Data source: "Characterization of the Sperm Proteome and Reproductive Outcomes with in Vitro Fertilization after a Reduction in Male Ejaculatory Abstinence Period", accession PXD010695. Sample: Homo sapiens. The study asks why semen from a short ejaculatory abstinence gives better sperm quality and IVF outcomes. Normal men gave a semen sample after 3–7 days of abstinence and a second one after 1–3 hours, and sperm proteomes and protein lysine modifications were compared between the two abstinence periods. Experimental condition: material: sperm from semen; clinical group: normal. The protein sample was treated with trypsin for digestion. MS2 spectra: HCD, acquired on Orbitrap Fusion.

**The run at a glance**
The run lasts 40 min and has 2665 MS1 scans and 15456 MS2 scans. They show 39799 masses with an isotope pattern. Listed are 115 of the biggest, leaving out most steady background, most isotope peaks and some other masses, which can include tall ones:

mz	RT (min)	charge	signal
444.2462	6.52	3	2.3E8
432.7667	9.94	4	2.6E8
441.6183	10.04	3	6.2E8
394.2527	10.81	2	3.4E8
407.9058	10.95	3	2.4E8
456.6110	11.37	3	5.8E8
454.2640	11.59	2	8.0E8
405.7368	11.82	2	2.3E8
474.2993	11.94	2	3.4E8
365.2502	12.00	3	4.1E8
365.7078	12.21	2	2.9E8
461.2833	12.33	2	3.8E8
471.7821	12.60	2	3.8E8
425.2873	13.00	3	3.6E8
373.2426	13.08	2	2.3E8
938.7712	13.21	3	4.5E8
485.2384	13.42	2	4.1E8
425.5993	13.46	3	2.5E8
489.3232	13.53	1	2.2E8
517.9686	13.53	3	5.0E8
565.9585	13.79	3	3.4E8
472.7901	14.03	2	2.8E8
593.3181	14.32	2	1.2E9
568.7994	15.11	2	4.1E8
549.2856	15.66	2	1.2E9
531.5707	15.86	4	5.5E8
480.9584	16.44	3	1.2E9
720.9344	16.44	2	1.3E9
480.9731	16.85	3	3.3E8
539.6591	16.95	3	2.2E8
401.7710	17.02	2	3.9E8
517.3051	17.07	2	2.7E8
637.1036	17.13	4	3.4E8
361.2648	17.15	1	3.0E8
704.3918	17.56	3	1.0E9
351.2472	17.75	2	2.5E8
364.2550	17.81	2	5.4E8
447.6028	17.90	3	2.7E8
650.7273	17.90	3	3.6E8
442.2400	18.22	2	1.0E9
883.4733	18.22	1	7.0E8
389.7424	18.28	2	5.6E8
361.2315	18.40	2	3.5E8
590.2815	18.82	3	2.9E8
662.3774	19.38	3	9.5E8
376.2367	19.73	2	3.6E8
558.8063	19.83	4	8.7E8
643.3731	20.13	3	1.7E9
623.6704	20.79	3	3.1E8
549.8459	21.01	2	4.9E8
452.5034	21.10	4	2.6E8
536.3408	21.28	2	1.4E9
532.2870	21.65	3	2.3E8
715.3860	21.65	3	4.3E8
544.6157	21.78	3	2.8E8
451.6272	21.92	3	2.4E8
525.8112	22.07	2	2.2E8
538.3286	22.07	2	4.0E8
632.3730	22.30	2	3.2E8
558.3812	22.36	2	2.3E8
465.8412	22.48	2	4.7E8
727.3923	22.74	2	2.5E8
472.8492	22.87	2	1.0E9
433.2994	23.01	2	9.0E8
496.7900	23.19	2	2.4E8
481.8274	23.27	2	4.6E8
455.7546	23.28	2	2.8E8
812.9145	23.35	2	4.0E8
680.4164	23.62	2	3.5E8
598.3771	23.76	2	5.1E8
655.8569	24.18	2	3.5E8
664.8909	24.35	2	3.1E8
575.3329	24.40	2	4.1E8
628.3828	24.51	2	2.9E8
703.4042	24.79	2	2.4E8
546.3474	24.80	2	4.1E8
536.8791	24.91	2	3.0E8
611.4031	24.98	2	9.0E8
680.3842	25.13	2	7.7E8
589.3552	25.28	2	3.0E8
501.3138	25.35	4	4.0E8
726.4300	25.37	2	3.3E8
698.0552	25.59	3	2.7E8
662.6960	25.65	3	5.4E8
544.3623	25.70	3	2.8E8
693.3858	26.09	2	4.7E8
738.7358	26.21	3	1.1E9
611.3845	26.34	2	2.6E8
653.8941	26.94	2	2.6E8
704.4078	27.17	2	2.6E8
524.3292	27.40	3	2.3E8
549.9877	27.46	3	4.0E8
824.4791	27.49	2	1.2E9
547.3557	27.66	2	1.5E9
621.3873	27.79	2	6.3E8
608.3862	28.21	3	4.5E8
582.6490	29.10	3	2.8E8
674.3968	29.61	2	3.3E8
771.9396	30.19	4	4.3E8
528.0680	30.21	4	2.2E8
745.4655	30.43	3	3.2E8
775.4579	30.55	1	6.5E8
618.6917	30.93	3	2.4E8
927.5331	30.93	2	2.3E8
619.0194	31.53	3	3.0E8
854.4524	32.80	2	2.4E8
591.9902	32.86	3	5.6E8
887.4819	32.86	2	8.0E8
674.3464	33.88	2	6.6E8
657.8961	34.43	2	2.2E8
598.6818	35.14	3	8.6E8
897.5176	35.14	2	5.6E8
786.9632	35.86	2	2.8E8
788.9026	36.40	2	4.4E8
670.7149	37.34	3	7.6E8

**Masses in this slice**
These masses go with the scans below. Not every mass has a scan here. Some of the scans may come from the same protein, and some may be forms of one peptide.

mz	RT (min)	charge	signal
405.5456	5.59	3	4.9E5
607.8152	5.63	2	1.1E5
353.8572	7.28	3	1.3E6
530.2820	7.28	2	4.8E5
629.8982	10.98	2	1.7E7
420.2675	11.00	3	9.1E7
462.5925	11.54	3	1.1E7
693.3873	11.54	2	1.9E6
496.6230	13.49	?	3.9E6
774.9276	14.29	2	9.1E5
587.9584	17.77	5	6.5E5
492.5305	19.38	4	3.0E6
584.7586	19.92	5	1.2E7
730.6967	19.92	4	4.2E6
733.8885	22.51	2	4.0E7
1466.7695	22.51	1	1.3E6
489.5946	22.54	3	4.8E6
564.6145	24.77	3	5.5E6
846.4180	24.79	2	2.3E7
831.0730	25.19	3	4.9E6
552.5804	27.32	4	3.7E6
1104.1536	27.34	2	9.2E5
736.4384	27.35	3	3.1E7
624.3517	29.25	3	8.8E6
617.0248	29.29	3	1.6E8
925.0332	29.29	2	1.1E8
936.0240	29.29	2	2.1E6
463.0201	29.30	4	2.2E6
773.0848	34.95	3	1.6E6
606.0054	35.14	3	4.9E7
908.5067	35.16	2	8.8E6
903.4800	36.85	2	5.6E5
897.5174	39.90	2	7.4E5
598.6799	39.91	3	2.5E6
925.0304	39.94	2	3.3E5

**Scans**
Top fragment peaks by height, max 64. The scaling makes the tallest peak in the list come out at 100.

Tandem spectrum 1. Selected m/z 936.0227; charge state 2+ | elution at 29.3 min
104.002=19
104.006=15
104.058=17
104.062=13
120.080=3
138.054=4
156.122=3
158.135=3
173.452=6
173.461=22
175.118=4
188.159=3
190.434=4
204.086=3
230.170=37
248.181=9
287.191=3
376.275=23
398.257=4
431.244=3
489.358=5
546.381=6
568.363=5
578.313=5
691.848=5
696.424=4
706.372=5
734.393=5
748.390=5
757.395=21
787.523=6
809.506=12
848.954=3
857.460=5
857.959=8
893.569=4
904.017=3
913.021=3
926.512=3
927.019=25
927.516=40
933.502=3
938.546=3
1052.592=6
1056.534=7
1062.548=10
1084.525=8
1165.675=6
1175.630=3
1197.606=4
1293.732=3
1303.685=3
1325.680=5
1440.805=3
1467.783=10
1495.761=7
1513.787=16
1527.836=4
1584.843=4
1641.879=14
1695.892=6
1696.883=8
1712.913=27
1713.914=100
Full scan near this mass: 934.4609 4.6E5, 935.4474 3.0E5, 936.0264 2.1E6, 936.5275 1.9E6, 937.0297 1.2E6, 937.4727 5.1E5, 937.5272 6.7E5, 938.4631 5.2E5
Annotation: nothing assigned
Likeliest peptide: none found

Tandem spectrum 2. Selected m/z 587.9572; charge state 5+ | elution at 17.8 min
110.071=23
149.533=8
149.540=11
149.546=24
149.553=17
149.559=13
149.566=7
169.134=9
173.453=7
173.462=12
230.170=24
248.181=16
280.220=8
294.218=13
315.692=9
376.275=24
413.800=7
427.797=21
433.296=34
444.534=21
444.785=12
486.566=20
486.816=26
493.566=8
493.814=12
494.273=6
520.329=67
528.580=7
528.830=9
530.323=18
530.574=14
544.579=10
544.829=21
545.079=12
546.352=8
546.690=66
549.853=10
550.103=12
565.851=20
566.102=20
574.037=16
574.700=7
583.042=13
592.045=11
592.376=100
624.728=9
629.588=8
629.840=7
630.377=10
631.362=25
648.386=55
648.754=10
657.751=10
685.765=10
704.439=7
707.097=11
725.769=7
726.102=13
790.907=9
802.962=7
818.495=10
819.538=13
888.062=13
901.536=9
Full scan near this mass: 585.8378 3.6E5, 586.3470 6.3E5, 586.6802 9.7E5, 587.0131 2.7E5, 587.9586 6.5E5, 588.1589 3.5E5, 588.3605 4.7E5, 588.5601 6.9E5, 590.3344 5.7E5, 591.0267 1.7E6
Annotation: 376.275 [y1], 433.296 [y2], 520.329 [y3], 648.386 [y4], 818.495 [y6], 294.218 [b1^2], 427.797 [b4^2], 819.538 [b9^2], 546.690 [b9^3], 888.062 [b10^2], 592.376 [b10^3], 624.728 [b11^3], 657.751 [b12^3], 725.769 [b14^3], 630.377 [y4-H2O], 631.362 [y4-NH3], 315.692 [y4-H2O^2], 901.536 [y7-CH4SO], 110.071 [immonium H], 230.170 [tag ion], 726.102 [b14^3+i]
Likeliest peptide: [TMT6plex]-K[TMT6plex]PAVPLK[TMT6plex]TDHPVM[Oxidation]GIQSGK[TMT6plex], 99%
Protein: Enkurin (ENKUR, Q8TC29)

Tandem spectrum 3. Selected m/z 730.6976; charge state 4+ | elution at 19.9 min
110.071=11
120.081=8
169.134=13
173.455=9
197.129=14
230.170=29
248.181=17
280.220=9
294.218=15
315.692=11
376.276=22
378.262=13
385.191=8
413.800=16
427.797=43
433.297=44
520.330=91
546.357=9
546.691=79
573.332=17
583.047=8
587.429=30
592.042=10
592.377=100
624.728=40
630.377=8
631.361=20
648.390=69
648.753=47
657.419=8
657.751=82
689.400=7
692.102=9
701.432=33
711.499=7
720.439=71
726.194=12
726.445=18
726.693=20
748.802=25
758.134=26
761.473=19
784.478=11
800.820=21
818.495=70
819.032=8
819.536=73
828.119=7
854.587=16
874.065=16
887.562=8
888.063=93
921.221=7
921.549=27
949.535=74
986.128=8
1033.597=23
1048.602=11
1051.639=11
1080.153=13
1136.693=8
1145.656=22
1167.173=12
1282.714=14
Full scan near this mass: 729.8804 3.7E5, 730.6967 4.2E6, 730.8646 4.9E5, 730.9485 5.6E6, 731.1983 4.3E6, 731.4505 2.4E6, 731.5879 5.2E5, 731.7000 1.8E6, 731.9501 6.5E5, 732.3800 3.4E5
Against scan 2, this peptide measures about 15.99 Da lighter. Recurring here: that scan's b10^3, b11^3, b12^3, y1, y2, y3, y4 and y6. Shifted by that mass, divided by the ion's charge: scan 2's b14^3 to 720.439.
Annotation: 376.276 [y1], 433.297 [y2], 520.330 [y3], 648.390 [y4], 761.473 [y5], 818.495 [y6], 949.535 [y7], 1048.602 [y8], 1145.656 [y9], 573.332 [y9^2], 1282.714 [y10], 1033.597 [y15^2], 689.400 [y15^3], 1167.173 [y18^2], 587.429 [b1], 294.218 [b1^2], 378.262 [b3^2], 854.587 [b4], 427.797 [b4^2], 711.499 [b7^2], 819.536 [b9^2], 546.691 [b9^3], 888.063 [b10^2], 592.377 [b10^3], 624.728 [b11^3], 986.128 [b12^2], 657.751 [b12^3], 1051.639 [b13^2], 701.432 [b13^3], 1080.153 [b14^2], 720.439 [b14^3], 1136.693 [b15^2], 758.134 [b15^3], 800.820 [b16^3], 630.377 [y4-H2O], 631.361 [y4-NH3], 315.692 [y4-H2O^2], 726.194 [parent-H2O^4], 726.445 [parent-NH3^4], 169.134 [VP-CO internal], 197.129 [VP internal], 385.191 [PVMG internal], 784.478 [PLK[TMT6plex]TD internal], 110.071 [immonium H], 230.170 [tag ion], 726.693 [parent-NH3^4+i]
Likeliest peptide: [TMT6plex]-K[TMT6plex]PAVPLK[TMT6plex]TDHPVMGIQSGK[TMT6plex], 99%
Protein: Enkurin (ENKUR, Q8TC29)

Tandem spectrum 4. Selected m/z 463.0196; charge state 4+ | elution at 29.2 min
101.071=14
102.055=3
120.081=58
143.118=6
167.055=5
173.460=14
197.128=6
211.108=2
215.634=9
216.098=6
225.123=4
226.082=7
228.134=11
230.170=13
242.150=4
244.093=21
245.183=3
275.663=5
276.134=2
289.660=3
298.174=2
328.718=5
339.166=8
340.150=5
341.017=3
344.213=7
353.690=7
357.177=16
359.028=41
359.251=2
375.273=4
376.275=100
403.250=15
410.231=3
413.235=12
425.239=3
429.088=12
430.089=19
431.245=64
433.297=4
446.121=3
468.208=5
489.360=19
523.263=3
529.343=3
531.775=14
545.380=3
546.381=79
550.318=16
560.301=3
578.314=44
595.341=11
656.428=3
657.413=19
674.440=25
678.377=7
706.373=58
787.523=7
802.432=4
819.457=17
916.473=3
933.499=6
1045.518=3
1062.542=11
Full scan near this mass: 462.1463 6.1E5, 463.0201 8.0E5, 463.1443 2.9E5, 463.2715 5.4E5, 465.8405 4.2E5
Annotation: 376.275 [y1], 489.360 [y2], 245.183 [y2^2], 546.381 [y3], 674.440 [y4], 787.523 [y5], 344.213 [b2], 431.245 [b3], 578.314 [b4], 706.373 [b5], 819.457 [b6], 933.499 [b7], 1062.542 [b8], 359.251 [y1-NH3], 656.428 [y4-H2O], 657.413 [y4-NH3], 413.235 [b3-H2O], 560.301 [b4-H2O], 802.432 [b6-NH3], 916.473 [b7-NH3], 1045.518 [b8-NH3], 403.250 [a3], 550.318 [a4], 678.377 [a5], 216.098 [NE-CO internal], 226.082 [NE-H2O internal], 228.134 [LN internal], 242.150 [QL internal], 244.093 [NE internal], 276.134 [FQ internal], 339.166 [LNE-H2O internal], 357.177 [LNE internal], 101.071 [immonium Q], 102.055 [immonium E], 120.081 [immonium F], 230.170 [tag ion]
Likeliest peptide: [TMT6plex]-GGSFQLNELQGLK[TMT6plex], 99%
Protein: Lactotransferrin (LTF, P02788)

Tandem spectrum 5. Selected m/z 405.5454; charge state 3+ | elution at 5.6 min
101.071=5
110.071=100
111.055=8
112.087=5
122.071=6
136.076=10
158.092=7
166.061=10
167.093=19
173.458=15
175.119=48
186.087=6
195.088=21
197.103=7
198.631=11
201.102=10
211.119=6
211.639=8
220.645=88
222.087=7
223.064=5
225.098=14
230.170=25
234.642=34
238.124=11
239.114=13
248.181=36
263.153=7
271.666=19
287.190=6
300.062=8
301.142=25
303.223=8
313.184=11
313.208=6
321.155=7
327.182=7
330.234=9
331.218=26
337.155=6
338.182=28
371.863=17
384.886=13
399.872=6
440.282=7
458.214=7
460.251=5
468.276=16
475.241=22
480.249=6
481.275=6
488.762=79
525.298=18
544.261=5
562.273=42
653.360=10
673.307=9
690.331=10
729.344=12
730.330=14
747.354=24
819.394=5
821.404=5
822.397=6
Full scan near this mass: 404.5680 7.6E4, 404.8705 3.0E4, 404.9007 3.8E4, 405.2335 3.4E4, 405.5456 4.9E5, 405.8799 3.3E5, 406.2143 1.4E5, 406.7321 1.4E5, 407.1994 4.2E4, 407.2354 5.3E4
Annotation: 175.119 [y1], 338.182 [y2], 475.241 [y3], 238.124 [y3^2], 562.273 [y4], 690.331 [y5], 747.354 [y6], 331.218 [b1], 468.276 [b2], 234.642 [b2^2], 525.298 [b3], 263.153 [b3^2], 653.360 [b4], 327.182 [b4^2], 158.092 [y1-NH3], 321.155 [y2-NH3], 458.214 [y3-NH3], 544.261 [y4-H2O], 673.307 [y5-NH3], 337.155 [y5-NH3^2], 729.344 [y6-H2O], 730.330 [y6-NH3], 303.223 [a1], 440.282 [a2], 399.872 [parent-NH3^3], 167.093 [HG-CO internal], 186.087 [GQ internal], 195.088 [HG internal], 197.103 [SH-CO internal], 225.098 [SH internal], 101.071 [immonium Q], 110.071 [immonium H], 112.087 [immonium R-NH3], 136.076 [immonium Y], 230.170 [tag ion]
Likeliest peptide: [TMT6plex]-THGQSHYR, 99%
Protein: Protamine-2 (PRM2, P04554)

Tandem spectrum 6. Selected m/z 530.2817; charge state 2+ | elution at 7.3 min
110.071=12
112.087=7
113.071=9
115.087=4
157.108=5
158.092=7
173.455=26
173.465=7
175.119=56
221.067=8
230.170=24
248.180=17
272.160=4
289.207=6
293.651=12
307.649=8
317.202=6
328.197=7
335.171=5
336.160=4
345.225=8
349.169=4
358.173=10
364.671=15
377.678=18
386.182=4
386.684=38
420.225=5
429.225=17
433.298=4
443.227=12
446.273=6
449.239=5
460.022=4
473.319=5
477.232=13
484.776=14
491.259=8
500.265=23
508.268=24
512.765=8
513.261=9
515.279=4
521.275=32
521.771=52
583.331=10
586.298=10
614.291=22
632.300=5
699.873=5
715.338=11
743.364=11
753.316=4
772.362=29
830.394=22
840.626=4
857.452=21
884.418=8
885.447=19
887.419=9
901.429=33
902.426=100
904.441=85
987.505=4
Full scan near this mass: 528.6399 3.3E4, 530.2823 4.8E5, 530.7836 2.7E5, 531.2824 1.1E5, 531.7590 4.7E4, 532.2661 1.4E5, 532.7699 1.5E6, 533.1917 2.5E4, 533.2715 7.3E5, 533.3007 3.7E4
Annotation: 175.119 [y1], 345.225 [y3], 446.273 [y4], 583.331 [y5], 743.364 [y6], 317.202 [b1], 477.232 [b2], 614.291 [b3], 715.338 [b4], 358.173 [b4^2], 772.362 [b5], 386.684 [b5^2], 885.447 [b6], 443.227 [b6^2], 157.108 [y1-H2O], 158.092 [y1-NH3], 328.197 [y3-NH3], 349.169 [b4-H2O^2], 377.678 [b5-H2O^2], 289.207 [a1], 449.239 [a2], 586.298 [a3], 857.452 [a6], 521.275 [parent-H2O^2], 521.771 [parent-NH3^2], 272.160 [TGL internal], 110.071 [immonium H], 112.087 [immonium R-NH3], 230.170 [tag ion]
Likeliest peptide: [TMT6plex]-SC[Carbamidomethyl]HTGLR, 99%
Protein: Lactotransferrin (LTF, P02788)

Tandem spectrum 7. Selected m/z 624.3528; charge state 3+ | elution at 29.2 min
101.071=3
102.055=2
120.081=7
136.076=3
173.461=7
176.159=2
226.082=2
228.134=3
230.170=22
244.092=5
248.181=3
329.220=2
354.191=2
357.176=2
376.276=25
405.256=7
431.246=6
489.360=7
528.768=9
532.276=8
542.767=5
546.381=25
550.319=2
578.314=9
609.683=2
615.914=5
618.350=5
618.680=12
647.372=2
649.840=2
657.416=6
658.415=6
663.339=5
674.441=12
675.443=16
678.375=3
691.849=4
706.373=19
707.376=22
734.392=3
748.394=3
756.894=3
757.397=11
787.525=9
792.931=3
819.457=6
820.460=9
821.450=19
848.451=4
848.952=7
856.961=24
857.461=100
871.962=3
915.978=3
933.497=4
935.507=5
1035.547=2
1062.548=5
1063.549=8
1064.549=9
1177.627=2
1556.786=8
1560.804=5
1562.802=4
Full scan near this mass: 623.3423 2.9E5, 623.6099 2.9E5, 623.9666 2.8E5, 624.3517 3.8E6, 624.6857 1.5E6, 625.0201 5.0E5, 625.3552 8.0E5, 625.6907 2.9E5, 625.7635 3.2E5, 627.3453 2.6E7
Compared with scan 4, the neutral mass is about 21.99 Da heavier. The peaks in common include that scan's b5, b6, b7, y1, y2, y3, y4 and y5.
Annotation: 376.276 [y1], 489.360 [y2], 546.381 [y3], 674.441 [y4], 787.525 [y5], 647.372 [y9^2], 792.931 [y12^2], 431.246 [b3], 578.314 [b4], 706.373 [b5], 819.457 [b6], 933.497 [b7], 657.416 [y4-NH3], 550.319 [a4], 678.375 [a5], 618.350 [parent-H2O^3], 618.680 [parent-NH3^3], 101.071 [immonium Q], 120.081 [immonium F], 230.170 [tag ion]
Likeliest peptide: [TMT6plex]-GGSFQLNELQGLK[TMT6plex], carrying a sodium ion in place of a proton (+21.982 Da) at an undetermined site, 90%
Protein: Lactotransferrin (LTF, P02788)

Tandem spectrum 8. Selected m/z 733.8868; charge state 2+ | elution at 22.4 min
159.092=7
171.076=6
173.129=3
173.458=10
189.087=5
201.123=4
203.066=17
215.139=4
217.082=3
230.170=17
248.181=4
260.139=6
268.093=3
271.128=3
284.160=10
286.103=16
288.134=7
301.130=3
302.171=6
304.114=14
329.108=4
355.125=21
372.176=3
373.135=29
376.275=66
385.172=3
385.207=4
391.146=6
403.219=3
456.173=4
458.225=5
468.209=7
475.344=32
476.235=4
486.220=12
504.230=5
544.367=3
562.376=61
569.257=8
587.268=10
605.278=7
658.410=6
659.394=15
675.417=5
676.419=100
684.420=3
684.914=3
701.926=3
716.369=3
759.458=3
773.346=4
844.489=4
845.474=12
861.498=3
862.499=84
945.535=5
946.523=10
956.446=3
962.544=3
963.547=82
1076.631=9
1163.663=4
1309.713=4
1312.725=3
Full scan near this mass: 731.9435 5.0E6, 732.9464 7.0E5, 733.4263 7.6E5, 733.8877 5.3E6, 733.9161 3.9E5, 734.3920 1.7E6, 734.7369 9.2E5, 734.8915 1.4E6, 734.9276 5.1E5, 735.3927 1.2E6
Annotation: 376.275 [y1], 475.344 [y2], 562.376 [y3], 676.419 [y4], 862.499 [y5], 963.547 [y6], 1076.631 [y7], 1163.663 [y8], 203.066 [b2], 304.114 [b3], 391.146 [b4], 504.230 [b5], 605.278 [b6], 544.367 [y3-H2O], 658.410 [y4-H2O], 659.394 [y4-NH3], 844.489 [y5-H2O], 845.474 [y5-NH3], 945.535 [y6-H2O], 946.523 [y6-NH3], 286.103 [b3-H2O], 373.135 [b4-H2O], 486.220 [b5-H2O], 587.268 [b6-H2O], 773.346 [b7-H2O], 476.235 [a5], 171.076 [TS-H2O internal], 173.129 [SL-CO internal], 189.087 [TS internal], 201.123 [SL internal], 215.139 [LT internal], 217.082 [DT internal], 260.139 [TW-CO internal], 284.160 [TSL-H2O internal], 288.134 [TW internal], 301.130 [WN internal], 302.171 [TSL internal], 403.219 [TSLT internal], 159.092 [immonium W], 230.170 [tag ion]
Likeliest peptide: SDTSLTWNSVK[TMT6plex], 99%
Protein: Lactotransferrin (LTF, P02788)

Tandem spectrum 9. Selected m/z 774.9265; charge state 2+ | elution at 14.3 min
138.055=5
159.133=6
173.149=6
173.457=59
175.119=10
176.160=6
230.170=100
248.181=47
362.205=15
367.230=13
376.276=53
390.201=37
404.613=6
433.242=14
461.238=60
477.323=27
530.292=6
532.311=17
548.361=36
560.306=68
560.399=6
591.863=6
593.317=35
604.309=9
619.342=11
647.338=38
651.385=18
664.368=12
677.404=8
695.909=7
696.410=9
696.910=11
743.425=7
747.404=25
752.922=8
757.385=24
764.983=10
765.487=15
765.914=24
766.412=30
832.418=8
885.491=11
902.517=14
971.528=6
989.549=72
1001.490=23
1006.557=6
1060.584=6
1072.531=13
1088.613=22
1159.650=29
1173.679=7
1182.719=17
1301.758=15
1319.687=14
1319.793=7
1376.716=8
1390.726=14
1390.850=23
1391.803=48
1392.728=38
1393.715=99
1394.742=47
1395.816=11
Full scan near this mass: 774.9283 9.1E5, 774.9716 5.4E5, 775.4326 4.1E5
Annotation: 376.276 [y1], 477.323 [y2], 548.361 [y3], 677.404 [y4], 902.517 [y6], 989.549 [y7], 1088.613 [y8], 1159.650 [y9], 390.201 [b1], 461.238 [b2], 560.306 [b3], 647.338 [b4], 1001.490 [b7], 1072.531 [b8], 885.491 [y6-NH3], 971.528 [y7-H2O], 757.385 [b5-H2O], 362.205 [a1], 433.242 [a2], 532.311 [a3], 619.342 [a4], 765.914 [parent-H2O^2], 766.412 [parent-NH3^2], 230.170 [tag ion]
Likeliest peptide: [TMT6plex]-C[Carbamidomethyl]AVSQPEATK[TMT6plex], 99%
Protein: Lactotransferrin (LTF, P02788)

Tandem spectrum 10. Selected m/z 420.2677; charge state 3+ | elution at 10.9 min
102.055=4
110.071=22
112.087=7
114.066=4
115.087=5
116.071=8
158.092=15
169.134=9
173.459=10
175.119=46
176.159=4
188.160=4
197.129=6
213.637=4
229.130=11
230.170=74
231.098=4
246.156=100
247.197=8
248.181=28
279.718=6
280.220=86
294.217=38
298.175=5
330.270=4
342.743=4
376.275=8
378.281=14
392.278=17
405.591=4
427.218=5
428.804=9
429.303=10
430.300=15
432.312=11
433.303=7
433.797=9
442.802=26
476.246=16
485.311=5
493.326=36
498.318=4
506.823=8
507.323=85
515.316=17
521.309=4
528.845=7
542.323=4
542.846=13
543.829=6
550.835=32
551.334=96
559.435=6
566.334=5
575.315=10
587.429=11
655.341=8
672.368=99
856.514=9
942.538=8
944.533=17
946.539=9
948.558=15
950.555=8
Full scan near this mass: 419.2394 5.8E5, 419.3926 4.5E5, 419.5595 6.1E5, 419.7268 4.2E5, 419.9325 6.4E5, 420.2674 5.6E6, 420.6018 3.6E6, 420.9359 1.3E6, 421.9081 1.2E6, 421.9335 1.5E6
Annotation: 175.119 [y1], 246.156 [y2], 476.246 [y4], 575.315 [y5], 672.368 [y6], 587.429 [b1], 294.217 [b1^2], 342.743 [b2^2], 392.278 [b3^2], 442.802 [b4^2], 507.323 [b5^2], 542.846 [b6^2], 158.092 [y1-NH3], 229.130 [y2-NH3], 655.341 [y6-NH3], 433.797 [b4-H2O^2], 498.318 [b5-H2O^2], 559.435 [a1], 169.134 [PV-CO internal], 197.129 [PV internal], 231.098 [TE internal], 298.175 [PVT internal], 427.218 [PVTE internal], 102.055 [immonium E], 112.087 [immonium R-NH3], 230.170 [tag ion]
Likeliest peptide: [TMT6plex]-K[TMT6plex]PVTEAR, 99%
Protein: Lactotransferrin (LTF, P02788)

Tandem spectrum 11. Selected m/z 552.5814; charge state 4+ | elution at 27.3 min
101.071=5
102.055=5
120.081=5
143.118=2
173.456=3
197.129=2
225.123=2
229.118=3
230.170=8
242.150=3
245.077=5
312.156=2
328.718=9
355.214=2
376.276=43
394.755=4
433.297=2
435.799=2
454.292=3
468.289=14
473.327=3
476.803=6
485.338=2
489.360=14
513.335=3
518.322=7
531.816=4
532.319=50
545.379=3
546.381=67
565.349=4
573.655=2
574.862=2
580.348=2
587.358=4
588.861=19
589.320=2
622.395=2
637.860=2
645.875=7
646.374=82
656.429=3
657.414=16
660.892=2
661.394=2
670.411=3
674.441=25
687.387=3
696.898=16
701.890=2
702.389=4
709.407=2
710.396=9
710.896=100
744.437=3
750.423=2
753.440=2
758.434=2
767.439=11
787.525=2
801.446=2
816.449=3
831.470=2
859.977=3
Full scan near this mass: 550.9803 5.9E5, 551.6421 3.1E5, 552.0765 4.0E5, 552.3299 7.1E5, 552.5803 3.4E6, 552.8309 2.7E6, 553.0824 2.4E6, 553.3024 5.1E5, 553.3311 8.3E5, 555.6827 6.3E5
Against scan 4, the neutral mass is about 358.25 Da heavier. Recurring here: that scan's y1, y2, y3, y4 and y5.
Annotation: 376.276 [y1], 489.360 [y2], 546.381 [y3], 674.441 [y4], 787.525 [y5], 394.755 [b4^2], 468.289 [b5^2], 532.319 [b6^2], 588.861 [b7^2], 646.374 [b8^2], 710.896 [b9^2], 767.439 [b10^2], 831.470 [b11^2], 859.977 [b12^2], 656.429 [y4-H2O], 657.414 [y4-NH3], 580.348 [b7-NH3^2], 637.860 [b8-NH3^2], 701.890 [b9-H2O^2], 702.389 [b9-NH3^2], 758.434 [b10-H2O^2], 229.118 [LN[Deamidated] internal], 242.150 [QL internal], 245.077 [N[Deamidated]E internal], 101.071 [immonium Q], 102.055 [immonium E], 120.081 [immonium F], 230.170 [tag ion]
Likeliest peptide: [TMT6plex]-K[TMT6plex]GGSFQLN[Deamidated]ELQGLK[TMT6plex], 98%
Protein: Lactotransferrin (LTF, P02788)

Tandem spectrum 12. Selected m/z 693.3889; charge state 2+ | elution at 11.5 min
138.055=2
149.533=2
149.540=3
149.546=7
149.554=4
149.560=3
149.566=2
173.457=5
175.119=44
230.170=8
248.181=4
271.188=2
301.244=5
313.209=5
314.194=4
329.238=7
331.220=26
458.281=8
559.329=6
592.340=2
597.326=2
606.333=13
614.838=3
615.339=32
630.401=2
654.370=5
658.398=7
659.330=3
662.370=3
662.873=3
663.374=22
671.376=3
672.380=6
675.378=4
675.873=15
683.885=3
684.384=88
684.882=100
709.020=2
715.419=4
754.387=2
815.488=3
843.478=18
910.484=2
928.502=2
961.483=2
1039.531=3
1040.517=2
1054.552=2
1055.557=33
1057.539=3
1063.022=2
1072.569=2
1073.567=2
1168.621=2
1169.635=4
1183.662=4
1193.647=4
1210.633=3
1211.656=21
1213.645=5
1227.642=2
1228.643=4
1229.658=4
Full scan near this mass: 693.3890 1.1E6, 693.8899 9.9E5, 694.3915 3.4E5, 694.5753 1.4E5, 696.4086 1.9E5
Annotation: 175.119 [y1], 331.220 [y2], 928.502 [y8], 1057.539 [y9], 329.238 [b1], 458.281 [b2], 559.329 [b3], 658.398 [b4], 715.419 [b5], 843.478 [b6], 1055.557 [b8], 1211.656 [b9], 606.333 [b9^2], 313.209 [y2-H2O], 314.194 [y2-NH3], 910.484 [y8-H2O], 1039.531 [y9-H2O], 1040.517 [y9-NH3], 1193.647 [b9-H2O], 597.326 [b9-H2O^2], 301.244 [a1], 630.401 [a4], 1183.662 [a9], 684.384 [parent-H2O^2], 684.882 [parent-NH3^2], 230.170 [tag ion]
Likeliest peptide: [TMT6plex]-VETVGQPDRR, 99%
Protein: Cytokine receptor-like factor 3 (CRLF3, Q8IUI8)

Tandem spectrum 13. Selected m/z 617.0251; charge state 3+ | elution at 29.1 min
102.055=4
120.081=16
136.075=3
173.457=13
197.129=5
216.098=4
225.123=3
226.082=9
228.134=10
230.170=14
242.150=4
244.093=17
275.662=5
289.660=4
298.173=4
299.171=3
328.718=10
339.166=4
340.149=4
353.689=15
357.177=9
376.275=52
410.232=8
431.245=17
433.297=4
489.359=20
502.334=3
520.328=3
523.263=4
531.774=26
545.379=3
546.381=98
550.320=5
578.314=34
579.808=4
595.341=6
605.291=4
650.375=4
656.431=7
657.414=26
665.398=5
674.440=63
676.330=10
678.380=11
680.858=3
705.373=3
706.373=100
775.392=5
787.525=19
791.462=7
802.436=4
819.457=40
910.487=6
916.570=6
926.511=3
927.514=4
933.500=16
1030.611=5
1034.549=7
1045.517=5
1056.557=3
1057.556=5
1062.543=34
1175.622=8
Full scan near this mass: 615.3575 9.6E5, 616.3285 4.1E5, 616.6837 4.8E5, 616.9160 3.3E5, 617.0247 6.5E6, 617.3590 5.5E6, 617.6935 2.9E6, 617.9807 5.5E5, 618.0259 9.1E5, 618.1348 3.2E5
The same neutral mass as scan 4, at another charge and at about the same time. The peaks in common include that scan's b6, b7, b8, y1, y2, y3, y4 and y5.
Annotation: 376.275 [y1], 489.359 [y2], 546.381 [y3], 674.440 [y4], 787.525 [y5], 916.570 [y6], 1030.611 [y7], 431.245 [b3], 578.314 [b4], 706.373 [b5], 819.457 [b6], 933.500 [b7], 1062.543 [b8], 1175.622 [b9], 656.431 [y4-H2O], 657.414 [y4-NH3], 802.436 [b6-NH3], 1045.517 [b8-NH3], 550.320 [a4], 678.380 [a5], 791.462 [a6], 1034.549 [a8], 216.098 [NE-CO internal], 226.082 [NE-H2O internal], 228.134 [LN internal], 242.150 [QL internal], 244.093 [NE internal], 299.171 [LQG internal], 339.166 [LNE-H2O internal], 357.177 [LNE internal], 102.055 [immonium E], 120.081 [immonium F], 230.170 [tag ion]
Likeliest peptide: [TMT6plex]-GGSFQLNELQGLK[TMT6plex], 99%
Protein: Lactotransferrin (LTF, P02788)

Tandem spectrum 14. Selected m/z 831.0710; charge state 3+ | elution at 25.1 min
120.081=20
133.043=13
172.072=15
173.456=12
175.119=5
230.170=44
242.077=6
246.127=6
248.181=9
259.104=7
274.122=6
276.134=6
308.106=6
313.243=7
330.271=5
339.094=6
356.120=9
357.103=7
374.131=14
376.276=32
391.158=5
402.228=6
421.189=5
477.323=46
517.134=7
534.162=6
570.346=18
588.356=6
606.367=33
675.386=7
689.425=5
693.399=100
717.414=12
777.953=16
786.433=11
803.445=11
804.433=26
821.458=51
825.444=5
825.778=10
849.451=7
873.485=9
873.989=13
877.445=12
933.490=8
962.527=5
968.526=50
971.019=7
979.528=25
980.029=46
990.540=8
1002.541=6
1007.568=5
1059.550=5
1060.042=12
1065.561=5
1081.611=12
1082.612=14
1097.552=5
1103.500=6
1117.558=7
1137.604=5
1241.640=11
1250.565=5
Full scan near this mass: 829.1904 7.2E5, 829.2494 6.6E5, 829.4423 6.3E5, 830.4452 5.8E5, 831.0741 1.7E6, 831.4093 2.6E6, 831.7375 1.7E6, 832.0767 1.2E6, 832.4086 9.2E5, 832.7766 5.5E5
Annotation: 376.276 [y1], 477.323 [y2], 606.367 [y3], 693.399 [y4], 821.458 [y5], 968.526 [y6], 1081.611 [y7], 1241.640 [y8], 873.485 [y10^2], 979.528 [y12^2], 1059.550 [y13^2], 172.072 [b2], 259.104 [b3], 374.131 [b4], 534.162 [b5], 1103.500 [b8], 1250.565 [b9], 588.356 [y3-H2O], 675.386 [y4-H2O], 803.445 [y5-H2O], 804.433 [y5-NH3], 402.228 [y5-H2O^2], 971.019 [y12-NH3^2], 242.077 [b3-NH3], 356.120 [b4-H2O], 357.103 [b4-NH3], 517.134 [b5-NH3], 246.127 [C[Carbamidomethyl]L-CO internal], 274.122 [C[Carbamidomethyl]L internal], 276.134 [FQ internal], 308.106 [FC[Carbamidomethyl] internal], 421.189 [FC[Carbamidomethyl]L internal], 570.346 [PDK[TMT6plex] internal], 717.414 [PDK[TMT6plex]F internal], 877.445 [PDK[TMT6plex]FC[Carbamidomethyl] internal], 120.081 [immonium F], 133.043 [immonium C(cam)], 230.170 [tag ion], 873.989 [y10^2+i], 980.029 [y12^2+i], 1082.612 [y7+i]
Likeliest peptide: NGSDC[Carbamidomethyl]PDK[TMT6plex]FC[Carbamidomethyl]LFQSETK[TMT6plex], 99%
Protein: Lactotransferrin (LTF, P02788)

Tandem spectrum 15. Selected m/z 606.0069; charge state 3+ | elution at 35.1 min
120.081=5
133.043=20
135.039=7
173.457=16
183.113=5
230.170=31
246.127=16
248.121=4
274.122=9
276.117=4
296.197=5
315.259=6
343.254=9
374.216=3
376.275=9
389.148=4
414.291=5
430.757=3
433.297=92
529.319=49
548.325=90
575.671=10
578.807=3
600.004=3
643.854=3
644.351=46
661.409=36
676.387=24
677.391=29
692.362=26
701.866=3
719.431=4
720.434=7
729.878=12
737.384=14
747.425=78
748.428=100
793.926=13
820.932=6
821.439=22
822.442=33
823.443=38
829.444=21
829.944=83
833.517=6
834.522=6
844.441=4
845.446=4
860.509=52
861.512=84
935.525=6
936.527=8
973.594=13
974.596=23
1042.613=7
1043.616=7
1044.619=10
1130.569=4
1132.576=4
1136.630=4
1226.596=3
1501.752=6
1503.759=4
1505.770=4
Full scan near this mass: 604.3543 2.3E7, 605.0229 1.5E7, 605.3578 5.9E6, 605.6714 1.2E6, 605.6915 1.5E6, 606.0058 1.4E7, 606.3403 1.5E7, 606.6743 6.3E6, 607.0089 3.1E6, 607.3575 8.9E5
Annotation: nothing assigned
Likeliest peptide: unassigned

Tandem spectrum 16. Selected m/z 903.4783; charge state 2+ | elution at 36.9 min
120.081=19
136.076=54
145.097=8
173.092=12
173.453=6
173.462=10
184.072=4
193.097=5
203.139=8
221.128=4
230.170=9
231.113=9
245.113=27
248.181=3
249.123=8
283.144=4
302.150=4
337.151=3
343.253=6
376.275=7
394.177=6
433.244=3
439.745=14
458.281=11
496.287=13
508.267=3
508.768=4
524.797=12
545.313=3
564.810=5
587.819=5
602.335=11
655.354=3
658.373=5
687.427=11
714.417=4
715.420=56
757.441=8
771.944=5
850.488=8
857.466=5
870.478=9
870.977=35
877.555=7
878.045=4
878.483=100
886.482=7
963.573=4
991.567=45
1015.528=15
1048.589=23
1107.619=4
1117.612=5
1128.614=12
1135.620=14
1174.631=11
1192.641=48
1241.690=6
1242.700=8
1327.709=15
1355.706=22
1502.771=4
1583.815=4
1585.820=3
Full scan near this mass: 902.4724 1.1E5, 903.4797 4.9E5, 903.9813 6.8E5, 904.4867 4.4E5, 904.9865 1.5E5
Annotation: 203.139 [y2], 343.253 [b1], 458.281 [b2], 545.313 [b3], 602.335 [b4], 715.420 [b5], 878.483 [b6], 991.567 [b7], 1048.589 [b8], 1135.620 [b9], 1192.641 [b10], 1355.706 [b11], 1502.771 [b12], 433.244 [y4-H2O], 1117.612 [b9-H2O], 1174.631 [b10-H2O], 1585.820 [b13-H2O], 687.427 [a5], 850.488 [a6], 963.573 [a7], 1107.619 [a9], 1327.709 [a11], 145.097 [TA-CO internal], 173.092 [TA internal], 221.128 [FT-CO internal], 231.113 [FT-H2O internal], 249.123 [FT internal], 120.081 [immonium F], 136.076 [immonium Y], 230.170 [tag ion]
Likeliest peptide: [TMT6plex]-IDSGLYLGSGYFTAI, 99%
Protein: Lactotransferrin (LTF, P02788)

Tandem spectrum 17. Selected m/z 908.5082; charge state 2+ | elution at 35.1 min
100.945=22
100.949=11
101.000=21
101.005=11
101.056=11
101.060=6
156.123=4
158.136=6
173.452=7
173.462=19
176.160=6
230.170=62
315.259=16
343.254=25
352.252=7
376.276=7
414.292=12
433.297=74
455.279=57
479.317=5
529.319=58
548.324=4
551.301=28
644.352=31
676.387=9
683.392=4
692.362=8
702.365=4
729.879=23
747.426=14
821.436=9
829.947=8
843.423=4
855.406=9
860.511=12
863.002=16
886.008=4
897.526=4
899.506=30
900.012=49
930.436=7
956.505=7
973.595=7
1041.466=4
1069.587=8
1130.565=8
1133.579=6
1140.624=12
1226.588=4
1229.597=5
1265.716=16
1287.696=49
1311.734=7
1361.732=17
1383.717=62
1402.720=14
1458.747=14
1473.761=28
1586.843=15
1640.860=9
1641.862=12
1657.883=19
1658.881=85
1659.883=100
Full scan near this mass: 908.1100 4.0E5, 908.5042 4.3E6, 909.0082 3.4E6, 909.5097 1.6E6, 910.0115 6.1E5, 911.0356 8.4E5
Annotation: 376.276 [y1], 433.297 [y2], 683.392 [y4], 843.423 [y5], 956.505 [y6], 1069.587 [y7], 1140.624 [y8], 1287.696 [y9], 644.352 [y9^2], 1402.720 [y10], 1473.761 [y11], 343.254 [b1], 414.292 [b2], 529.319 [b3], 676.387 [b4], 747.426 [b5], 860.511 [b6], 973.595 [b7], 1383.717 [b10], 315.259 [a1], 899.506 [parent-H2O^2], 230.170 [tag ion], 900.012 [parent-H2O^2+i]
Likeliest peptide: [TMT6plex]-LADFALLC[Carbamidomethyl]LDGK[TMT6plex] with a sodium ion in place of a proton (+21.982 Da) (unlocalised), 90%
Protein: Lactotransferrin (LTF, P02788)

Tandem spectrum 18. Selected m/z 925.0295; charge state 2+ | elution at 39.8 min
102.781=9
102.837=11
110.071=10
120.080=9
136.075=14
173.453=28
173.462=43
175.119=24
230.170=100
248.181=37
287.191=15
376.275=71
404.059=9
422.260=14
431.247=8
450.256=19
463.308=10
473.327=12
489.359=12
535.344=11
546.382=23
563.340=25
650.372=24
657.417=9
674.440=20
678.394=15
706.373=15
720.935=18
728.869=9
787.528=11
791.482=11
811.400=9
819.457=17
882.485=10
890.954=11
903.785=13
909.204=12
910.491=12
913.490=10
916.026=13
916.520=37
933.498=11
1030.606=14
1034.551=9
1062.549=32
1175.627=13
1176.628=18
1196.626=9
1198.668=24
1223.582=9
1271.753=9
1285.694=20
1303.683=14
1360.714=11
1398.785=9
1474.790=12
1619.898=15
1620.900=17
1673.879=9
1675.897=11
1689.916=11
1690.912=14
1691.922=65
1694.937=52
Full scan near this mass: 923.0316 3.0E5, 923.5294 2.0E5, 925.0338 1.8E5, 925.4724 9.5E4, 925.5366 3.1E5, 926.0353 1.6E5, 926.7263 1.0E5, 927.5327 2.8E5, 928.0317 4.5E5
Same neutral mass as scan 4, at another charge, but 11 min later. Shared peaks include scan 4's b6, b7, b8, y1, y2, y3, y4 and y5.
Annotation: 376.275 [y1], 489.359 [y2], 546.382 [y3], 674.440 [y4], 787.528 [y5], 1030.606 [y7], 1271.753 [y9], 287.191 [b1], 431.247 [b3], 706.373 [b5], 819.457 [b6], 933.498 [b7], 1062.549 [b8], 1175.627 [b9], 1303.683 [b10], 1360.714 [b11], 657.417 [y4-NH3], 563.340 [y8-H2O^2], 1034.551 [a8], 916.026 [parent-H2O^2], 916.520 [parent-NH3^2], 120.080 [immonium F], 230.170 [tag ion], 1176.628 [b9+i]
Likeliest peptide: [TMT6plex]-GGSFQLNELQGLK[TMT6plex], 99%
Protein: Lactotransferrin (LTF, P02788)

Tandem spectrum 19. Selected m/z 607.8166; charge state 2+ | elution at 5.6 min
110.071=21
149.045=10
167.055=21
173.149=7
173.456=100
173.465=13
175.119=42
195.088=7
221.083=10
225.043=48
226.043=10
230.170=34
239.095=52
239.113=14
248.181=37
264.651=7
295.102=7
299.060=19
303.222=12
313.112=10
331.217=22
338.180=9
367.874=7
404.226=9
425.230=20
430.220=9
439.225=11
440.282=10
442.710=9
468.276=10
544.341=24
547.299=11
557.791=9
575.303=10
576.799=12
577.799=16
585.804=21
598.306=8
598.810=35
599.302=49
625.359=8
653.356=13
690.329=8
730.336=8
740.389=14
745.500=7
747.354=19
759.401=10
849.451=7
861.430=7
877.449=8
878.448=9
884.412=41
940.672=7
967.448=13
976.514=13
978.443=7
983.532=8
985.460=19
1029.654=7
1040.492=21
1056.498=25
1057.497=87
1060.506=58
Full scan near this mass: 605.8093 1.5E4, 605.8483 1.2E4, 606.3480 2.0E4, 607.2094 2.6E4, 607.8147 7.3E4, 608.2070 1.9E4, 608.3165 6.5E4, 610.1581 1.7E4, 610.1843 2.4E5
Same neutral mass as scan 5, at another charge and at about the same time. The peaks in common include that scan's b1, b2, b4, y1, y2, y5 and y6.
Annotation: 175.119 [y1], 338.180 [y2], 690.329 [y5], 747.354 [y6], 884.412 [y7], 442.710 [y7^2], 331.217 [b1], 468.276 [b2], 653.356 [b4], 740.389 [b5], 877.449 [b6], 439.225 [b6^2], 430.220 [b6-H2O^2], 303.222 [a1], 440.282 [a2], 625.359 [a4], 849.451 [a6], 598.810 [parent-H2O^2], 599.302 [parent-NH3^2], 110.071 [immonium H], 230.170 [tag ion], 878.448 [b6+i]
Likeliest peptide: [TMT6plex]-THGQSHYR, 99%
Protein: Protamine-2 (PRM2, P04554)

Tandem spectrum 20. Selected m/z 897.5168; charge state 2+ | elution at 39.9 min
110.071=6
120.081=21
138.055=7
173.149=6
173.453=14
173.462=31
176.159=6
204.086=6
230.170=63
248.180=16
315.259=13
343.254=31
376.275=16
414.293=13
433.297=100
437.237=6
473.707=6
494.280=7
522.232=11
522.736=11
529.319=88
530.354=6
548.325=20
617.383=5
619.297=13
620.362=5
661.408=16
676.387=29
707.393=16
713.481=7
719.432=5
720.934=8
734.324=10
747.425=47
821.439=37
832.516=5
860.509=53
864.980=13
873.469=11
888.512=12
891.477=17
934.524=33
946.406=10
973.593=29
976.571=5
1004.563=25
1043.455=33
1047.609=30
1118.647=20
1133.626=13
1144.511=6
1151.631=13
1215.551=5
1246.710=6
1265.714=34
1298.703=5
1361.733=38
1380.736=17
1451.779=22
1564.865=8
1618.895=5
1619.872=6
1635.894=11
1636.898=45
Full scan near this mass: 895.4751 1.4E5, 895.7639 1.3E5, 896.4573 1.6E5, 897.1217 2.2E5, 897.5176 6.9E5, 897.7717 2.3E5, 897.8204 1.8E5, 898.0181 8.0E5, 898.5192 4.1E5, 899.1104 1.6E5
Against scan 17, this peptide measures about 21.98 Da lighter. Recurring here: scan 17's b2, b3, b4, b5, b6, b7, y1 and y2. Shifted by that mass: that scan's b10 to 1361.733, y4 to 661.408, y5 to 821.439, y6 to 934.524, y7 to 1047.609.
Annotation: 376.275 [y1], 433.297 [y2], 548.325 [y3], 661.408 [y4], 821.439 [y5], 934.524 [y6], 1047.609 [y7], 1118.647 [y8], 1265.714 [y9], 1380.736 [y10], 1451.779 [y11], 343.254 [b1], 414.293 [b2], 529.319 [b3], 676.387 [b4], 747.425 [b5], 860.509 [b6], 973.593 [b7], 1133.626 [b8], 1246.710 [b9], 1361.733 [b10], 315.259 [a1], 719.432 [a5], 832.516 [a6], 888.512 [parent-H2O^2], 120.081 [immonium F], 230.170 [tag ion]
Likeliest peptide: [TMT6plex]-LADFALLC[Carbamidomethyl]LDGK[TMT6plex], 99%
Protein: Lactotransferrin (LTF, P02788)

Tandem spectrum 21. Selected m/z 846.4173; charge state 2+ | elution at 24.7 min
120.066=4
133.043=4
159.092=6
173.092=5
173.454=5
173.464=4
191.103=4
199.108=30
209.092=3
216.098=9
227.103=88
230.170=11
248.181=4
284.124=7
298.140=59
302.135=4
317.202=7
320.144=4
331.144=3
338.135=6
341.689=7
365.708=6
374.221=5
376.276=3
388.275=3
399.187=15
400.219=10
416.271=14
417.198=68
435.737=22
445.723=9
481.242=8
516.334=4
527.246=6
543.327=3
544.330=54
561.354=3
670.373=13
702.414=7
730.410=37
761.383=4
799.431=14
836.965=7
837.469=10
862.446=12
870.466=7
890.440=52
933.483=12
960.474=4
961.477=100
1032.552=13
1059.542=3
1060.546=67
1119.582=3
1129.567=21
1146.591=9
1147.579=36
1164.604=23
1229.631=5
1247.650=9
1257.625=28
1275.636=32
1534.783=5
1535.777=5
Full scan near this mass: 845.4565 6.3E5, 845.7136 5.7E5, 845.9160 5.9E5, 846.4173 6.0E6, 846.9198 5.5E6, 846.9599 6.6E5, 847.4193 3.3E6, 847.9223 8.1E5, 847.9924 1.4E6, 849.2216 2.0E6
Annotation: 120.066 [y1], 191.103 [y2], 320.144 [y3], 417.198 [y4], 317.202 [b1], 416.271 [b2], 544.330 [b3], 730.410 [b4], 890.440 [b5], 961.477 [b6], 1060.546 [b7], 1147.579 [b8], 1275.636 [b9], 173.092 [y2-H2O], 302.135 [y3-H2O], 399.187 [y4-H2O], 527.246 [y5-H2O], 1129.567 [b8-H2O], 1257.625 [b9-H2O], 388.275 [a2], 516.334 [a3], 702.414 [a4], 862.446 [a5], 933.483 [a6], 1032.552 [a7], 1119.582 [a8], 1247.650 [a9], 199.108 [PE-CO internal], 209.092 [PE-H2O internal], 216.098 [SQ internal], 227.103 [PE internal], 298.140 [PEA internal], 331.144 [C[Carbamidomethyl]AV internal], 133.043 [immonium C(cam)], 159.092 [immonium W], 230.170 [tag ion]
Likeliest peptide: [TMT6plex]-SVQWC[Carbamidomethyl]AVSQPEAT, 99%
Protein: Lactotransferrin (LTF, P02788)

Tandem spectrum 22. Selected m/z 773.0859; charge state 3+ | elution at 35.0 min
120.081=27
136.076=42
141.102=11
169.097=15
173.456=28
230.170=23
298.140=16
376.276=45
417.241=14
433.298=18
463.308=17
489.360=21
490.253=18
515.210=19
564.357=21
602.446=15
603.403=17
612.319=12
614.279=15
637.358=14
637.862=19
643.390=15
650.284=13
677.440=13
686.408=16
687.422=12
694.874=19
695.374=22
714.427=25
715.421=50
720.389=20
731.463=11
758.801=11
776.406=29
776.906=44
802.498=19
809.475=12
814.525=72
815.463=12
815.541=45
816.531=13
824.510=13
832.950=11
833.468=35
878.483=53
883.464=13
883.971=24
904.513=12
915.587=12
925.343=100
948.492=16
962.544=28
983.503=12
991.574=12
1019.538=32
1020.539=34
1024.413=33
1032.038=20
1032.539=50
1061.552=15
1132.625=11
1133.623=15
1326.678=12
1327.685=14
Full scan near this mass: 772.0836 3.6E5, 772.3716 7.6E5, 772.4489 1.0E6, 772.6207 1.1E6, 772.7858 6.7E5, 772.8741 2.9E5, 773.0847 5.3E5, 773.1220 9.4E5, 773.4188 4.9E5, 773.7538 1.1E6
Against scan 16, the neutral mass is about 511.29 Da heavier. Recurring here: scan 16's b5, b6 and b7. Moved by the same mass: scan 16's y2 to 714.427 (y6 here).
Annotation: 643.390 [y5], 714.427 [y6], 962.544 [y8], 1326.678 [y12], 720.389 [y13^2], 715.421 [b5], 878.483 [b6], 991.574 [b7], 687.422 [a5], 120.081 [immonium F], 136.076 [immonium Y], 230.170 [tag ion], 1327.685 [y12+i]
Likeliest peptide: [TMT6plex]-IDSGLYLGSGYFTAIQNLR, 90%
Protein: Lactotransferrin (LTF, P02788)

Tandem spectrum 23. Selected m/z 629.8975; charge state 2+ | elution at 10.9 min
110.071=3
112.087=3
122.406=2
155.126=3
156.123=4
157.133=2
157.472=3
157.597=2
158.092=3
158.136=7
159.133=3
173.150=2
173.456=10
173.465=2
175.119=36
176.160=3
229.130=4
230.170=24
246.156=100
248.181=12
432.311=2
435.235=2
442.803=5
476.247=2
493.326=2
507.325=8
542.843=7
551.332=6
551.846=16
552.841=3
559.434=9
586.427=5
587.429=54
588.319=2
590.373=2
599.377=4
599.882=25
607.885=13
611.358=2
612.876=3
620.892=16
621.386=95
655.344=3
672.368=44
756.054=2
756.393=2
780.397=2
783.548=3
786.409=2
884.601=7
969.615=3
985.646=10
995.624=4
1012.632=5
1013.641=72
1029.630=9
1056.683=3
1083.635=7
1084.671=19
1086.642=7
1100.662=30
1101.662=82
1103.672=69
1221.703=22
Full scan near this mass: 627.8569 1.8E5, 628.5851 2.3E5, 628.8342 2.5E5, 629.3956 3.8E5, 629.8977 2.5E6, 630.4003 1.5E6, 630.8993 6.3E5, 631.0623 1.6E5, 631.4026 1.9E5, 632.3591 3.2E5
Same neutral mass as scan 10, at another charge and at about the same time. Recurring here: scan 10's b1, b4^2, b5^2, b6^2, y1, y2, y4 and y6.
Annotation: 175.119 [y1], 246.156 [y2], 476.247 [y4], 672.368 [y6], 587.429 [b1], 783.548 [b3], 884.601 [b4], 442.803 [b4^2], 1013.641 [b5], 507.325 [b5^2], 1084.671 [b6], 542.843 [b6^2], 158.092 [y1-NH3], 229.130 [y2-NH3], 655.344 [y6-NH3], 995.624 [b5-H2O], 559.434 [a1], 985.646 [a5], 1056.683 [a6], 620.892 [parent-H2O^2], 621.386 [parent-NH3^2], 112.087 [immonium R-NH3], 230.170 [tag ion]
Likeliest peptide: [TMT6plex]-K[TMT6plex]PVTEAR, 95%
Protein: Lactotransferrin (LTF, P02788)

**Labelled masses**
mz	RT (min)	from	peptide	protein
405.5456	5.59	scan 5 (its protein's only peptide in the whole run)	[TMT6plex]-THGQSHYR	PRM2 (rests on one peptide)
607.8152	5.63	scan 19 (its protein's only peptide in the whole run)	[TMT6plex]-THGQSHYR	PRM2 (rests on one peptide)
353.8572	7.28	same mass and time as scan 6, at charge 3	[TMT6plex]-SC[Carbamidomethyl]HTGLR	LTF
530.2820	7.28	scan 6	[TMT6plex]-SC[Carbamidomethyl]HTGLR	LTF
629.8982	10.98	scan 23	[TMT6plex]-K[TMT6plex]PVTEAR	LTF
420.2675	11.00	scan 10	[TMT6plex]-K[TMT6plex]PVTEAR	LTF
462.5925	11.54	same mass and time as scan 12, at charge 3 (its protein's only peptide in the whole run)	[TMT6plex]-VETVGQPDRR	CRLF3 (rests on one peptide)
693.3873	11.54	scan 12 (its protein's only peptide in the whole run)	[TMT6plex]-VETVGQPDRR	CRLF3 (rests on one peptide)
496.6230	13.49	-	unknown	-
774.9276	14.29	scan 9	[TMT6plex]-C[Carbamidomethyl]AVSQPEATK[TMT6plex]	LTF
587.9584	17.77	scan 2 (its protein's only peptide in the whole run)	[TMT6plex]-K[TMT6plex]PAVPLK[TMT6plex]TDHPVM[Oxidation]GIQSGK[TMT6plex]	ENKUR (rests on one peptide)
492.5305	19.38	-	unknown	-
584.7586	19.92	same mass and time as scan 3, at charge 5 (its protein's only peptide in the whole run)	[TMT6plex]-K[TMT6plex]PAVPLK[TMT6plex]TDHPVMGIQSGK[TMT6plex]	ENKUR (rests on one peptide)
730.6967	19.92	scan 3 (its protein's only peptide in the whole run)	[TMT6plex]-K[TMT6plex]PAVPLK[TMT6plex]TDHPVMGIQSGK[TMT6plex]	ENKUR (rests on one peptide)
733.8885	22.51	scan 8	SDTSLTWNSVK[TMT6plex]	LTF
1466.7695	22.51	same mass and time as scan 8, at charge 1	SDTSLTWNSVK[TMT6plex]	LTF
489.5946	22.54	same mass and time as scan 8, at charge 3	SDTSLTWNSVK[TMT6plex]	LTF
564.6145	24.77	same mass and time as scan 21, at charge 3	[TMT6plex]-SVQWC[Carbamidomethyl]AVSQPEAT	LTF
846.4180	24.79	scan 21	[TMT6plex]-SVQWC[Carbamidomethyl]AVSQPEAT	LTF
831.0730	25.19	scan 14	NGSDC[Carbamidomethyl]PDK[TMT6plex]FC[Carbamidomethyl]LFQSETK[TMT6plex]	LTF
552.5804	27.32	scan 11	[TMT6plex]-K[TMT6plex]GGSFQLN[Deamidated]ELQGLK[TMT6plex]	LTF
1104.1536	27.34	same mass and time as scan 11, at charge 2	[TMT6plex]-K[TMT6plex]GGSFQLN[Deamidated]ELQGLK[TMT6plex]	LTF
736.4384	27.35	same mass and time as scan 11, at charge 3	[TMT6plex]-K[TMT6plex]GGSFQLN[Deamidated]ELQGLK[TMT6plex]	LTF
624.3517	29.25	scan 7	[TMT6plex]-GGSFQLNELQGLK[TMT6plex] with a sodium ion in place of a proton (+21.982 Da); the site is not settled	LTF
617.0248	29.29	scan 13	[TMT6plex]-GGSFQLNELQGLK[TMT6plex]	LTF
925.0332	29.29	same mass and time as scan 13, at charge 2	[TMT6plex]-GGSFQLNELQGLK[TMT6plex]	LTF
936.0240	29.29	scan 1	unknown	-
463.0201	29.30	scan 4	[TMT6plex]-GGSFQLNELQGLK[TMT6plex]	LTF
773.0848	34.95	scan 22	[TMT6plex]-IDSGLYLGSGYFTAIQNLR	LTF
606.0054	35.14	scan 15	unknown	-
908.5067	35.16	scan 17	[TMT6plex]-LADFALLC[Carbamidomethyl]LDGK[TMT6plex] with a sodium ion in place of a proton (+21.982 Da); the site is not settled	LTF
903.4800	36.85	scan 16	[TMT6plex]-IDSGLYLGSGYFTAI	LTF
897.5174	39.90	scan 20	[TMT6plex]-LADFALLC[Carbamidomethyl]LDGK[TMT6plex]	LTF
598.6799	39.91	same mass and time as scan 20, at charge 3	[TMT6plex]-LADFALLC[Carbamidomethyl]LDGK[TMT6plex]	LTF
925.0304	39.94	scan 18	[TMT6plex]-GGSFQLNELQGLK[TMT6plex]	LTF

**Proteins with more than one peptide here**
- Scans 4, 6, 7, 8, 9, 10, 11, 13, 14, 16, 17, 18, 20, 21, 22 and 23: 11 peptides of Lactotransferrin (LTF, P02788). These scans cover residues 24-37, 119-139, 333-351, 463-473, 587-598, 600-606 and 642-658 of its 710 residues.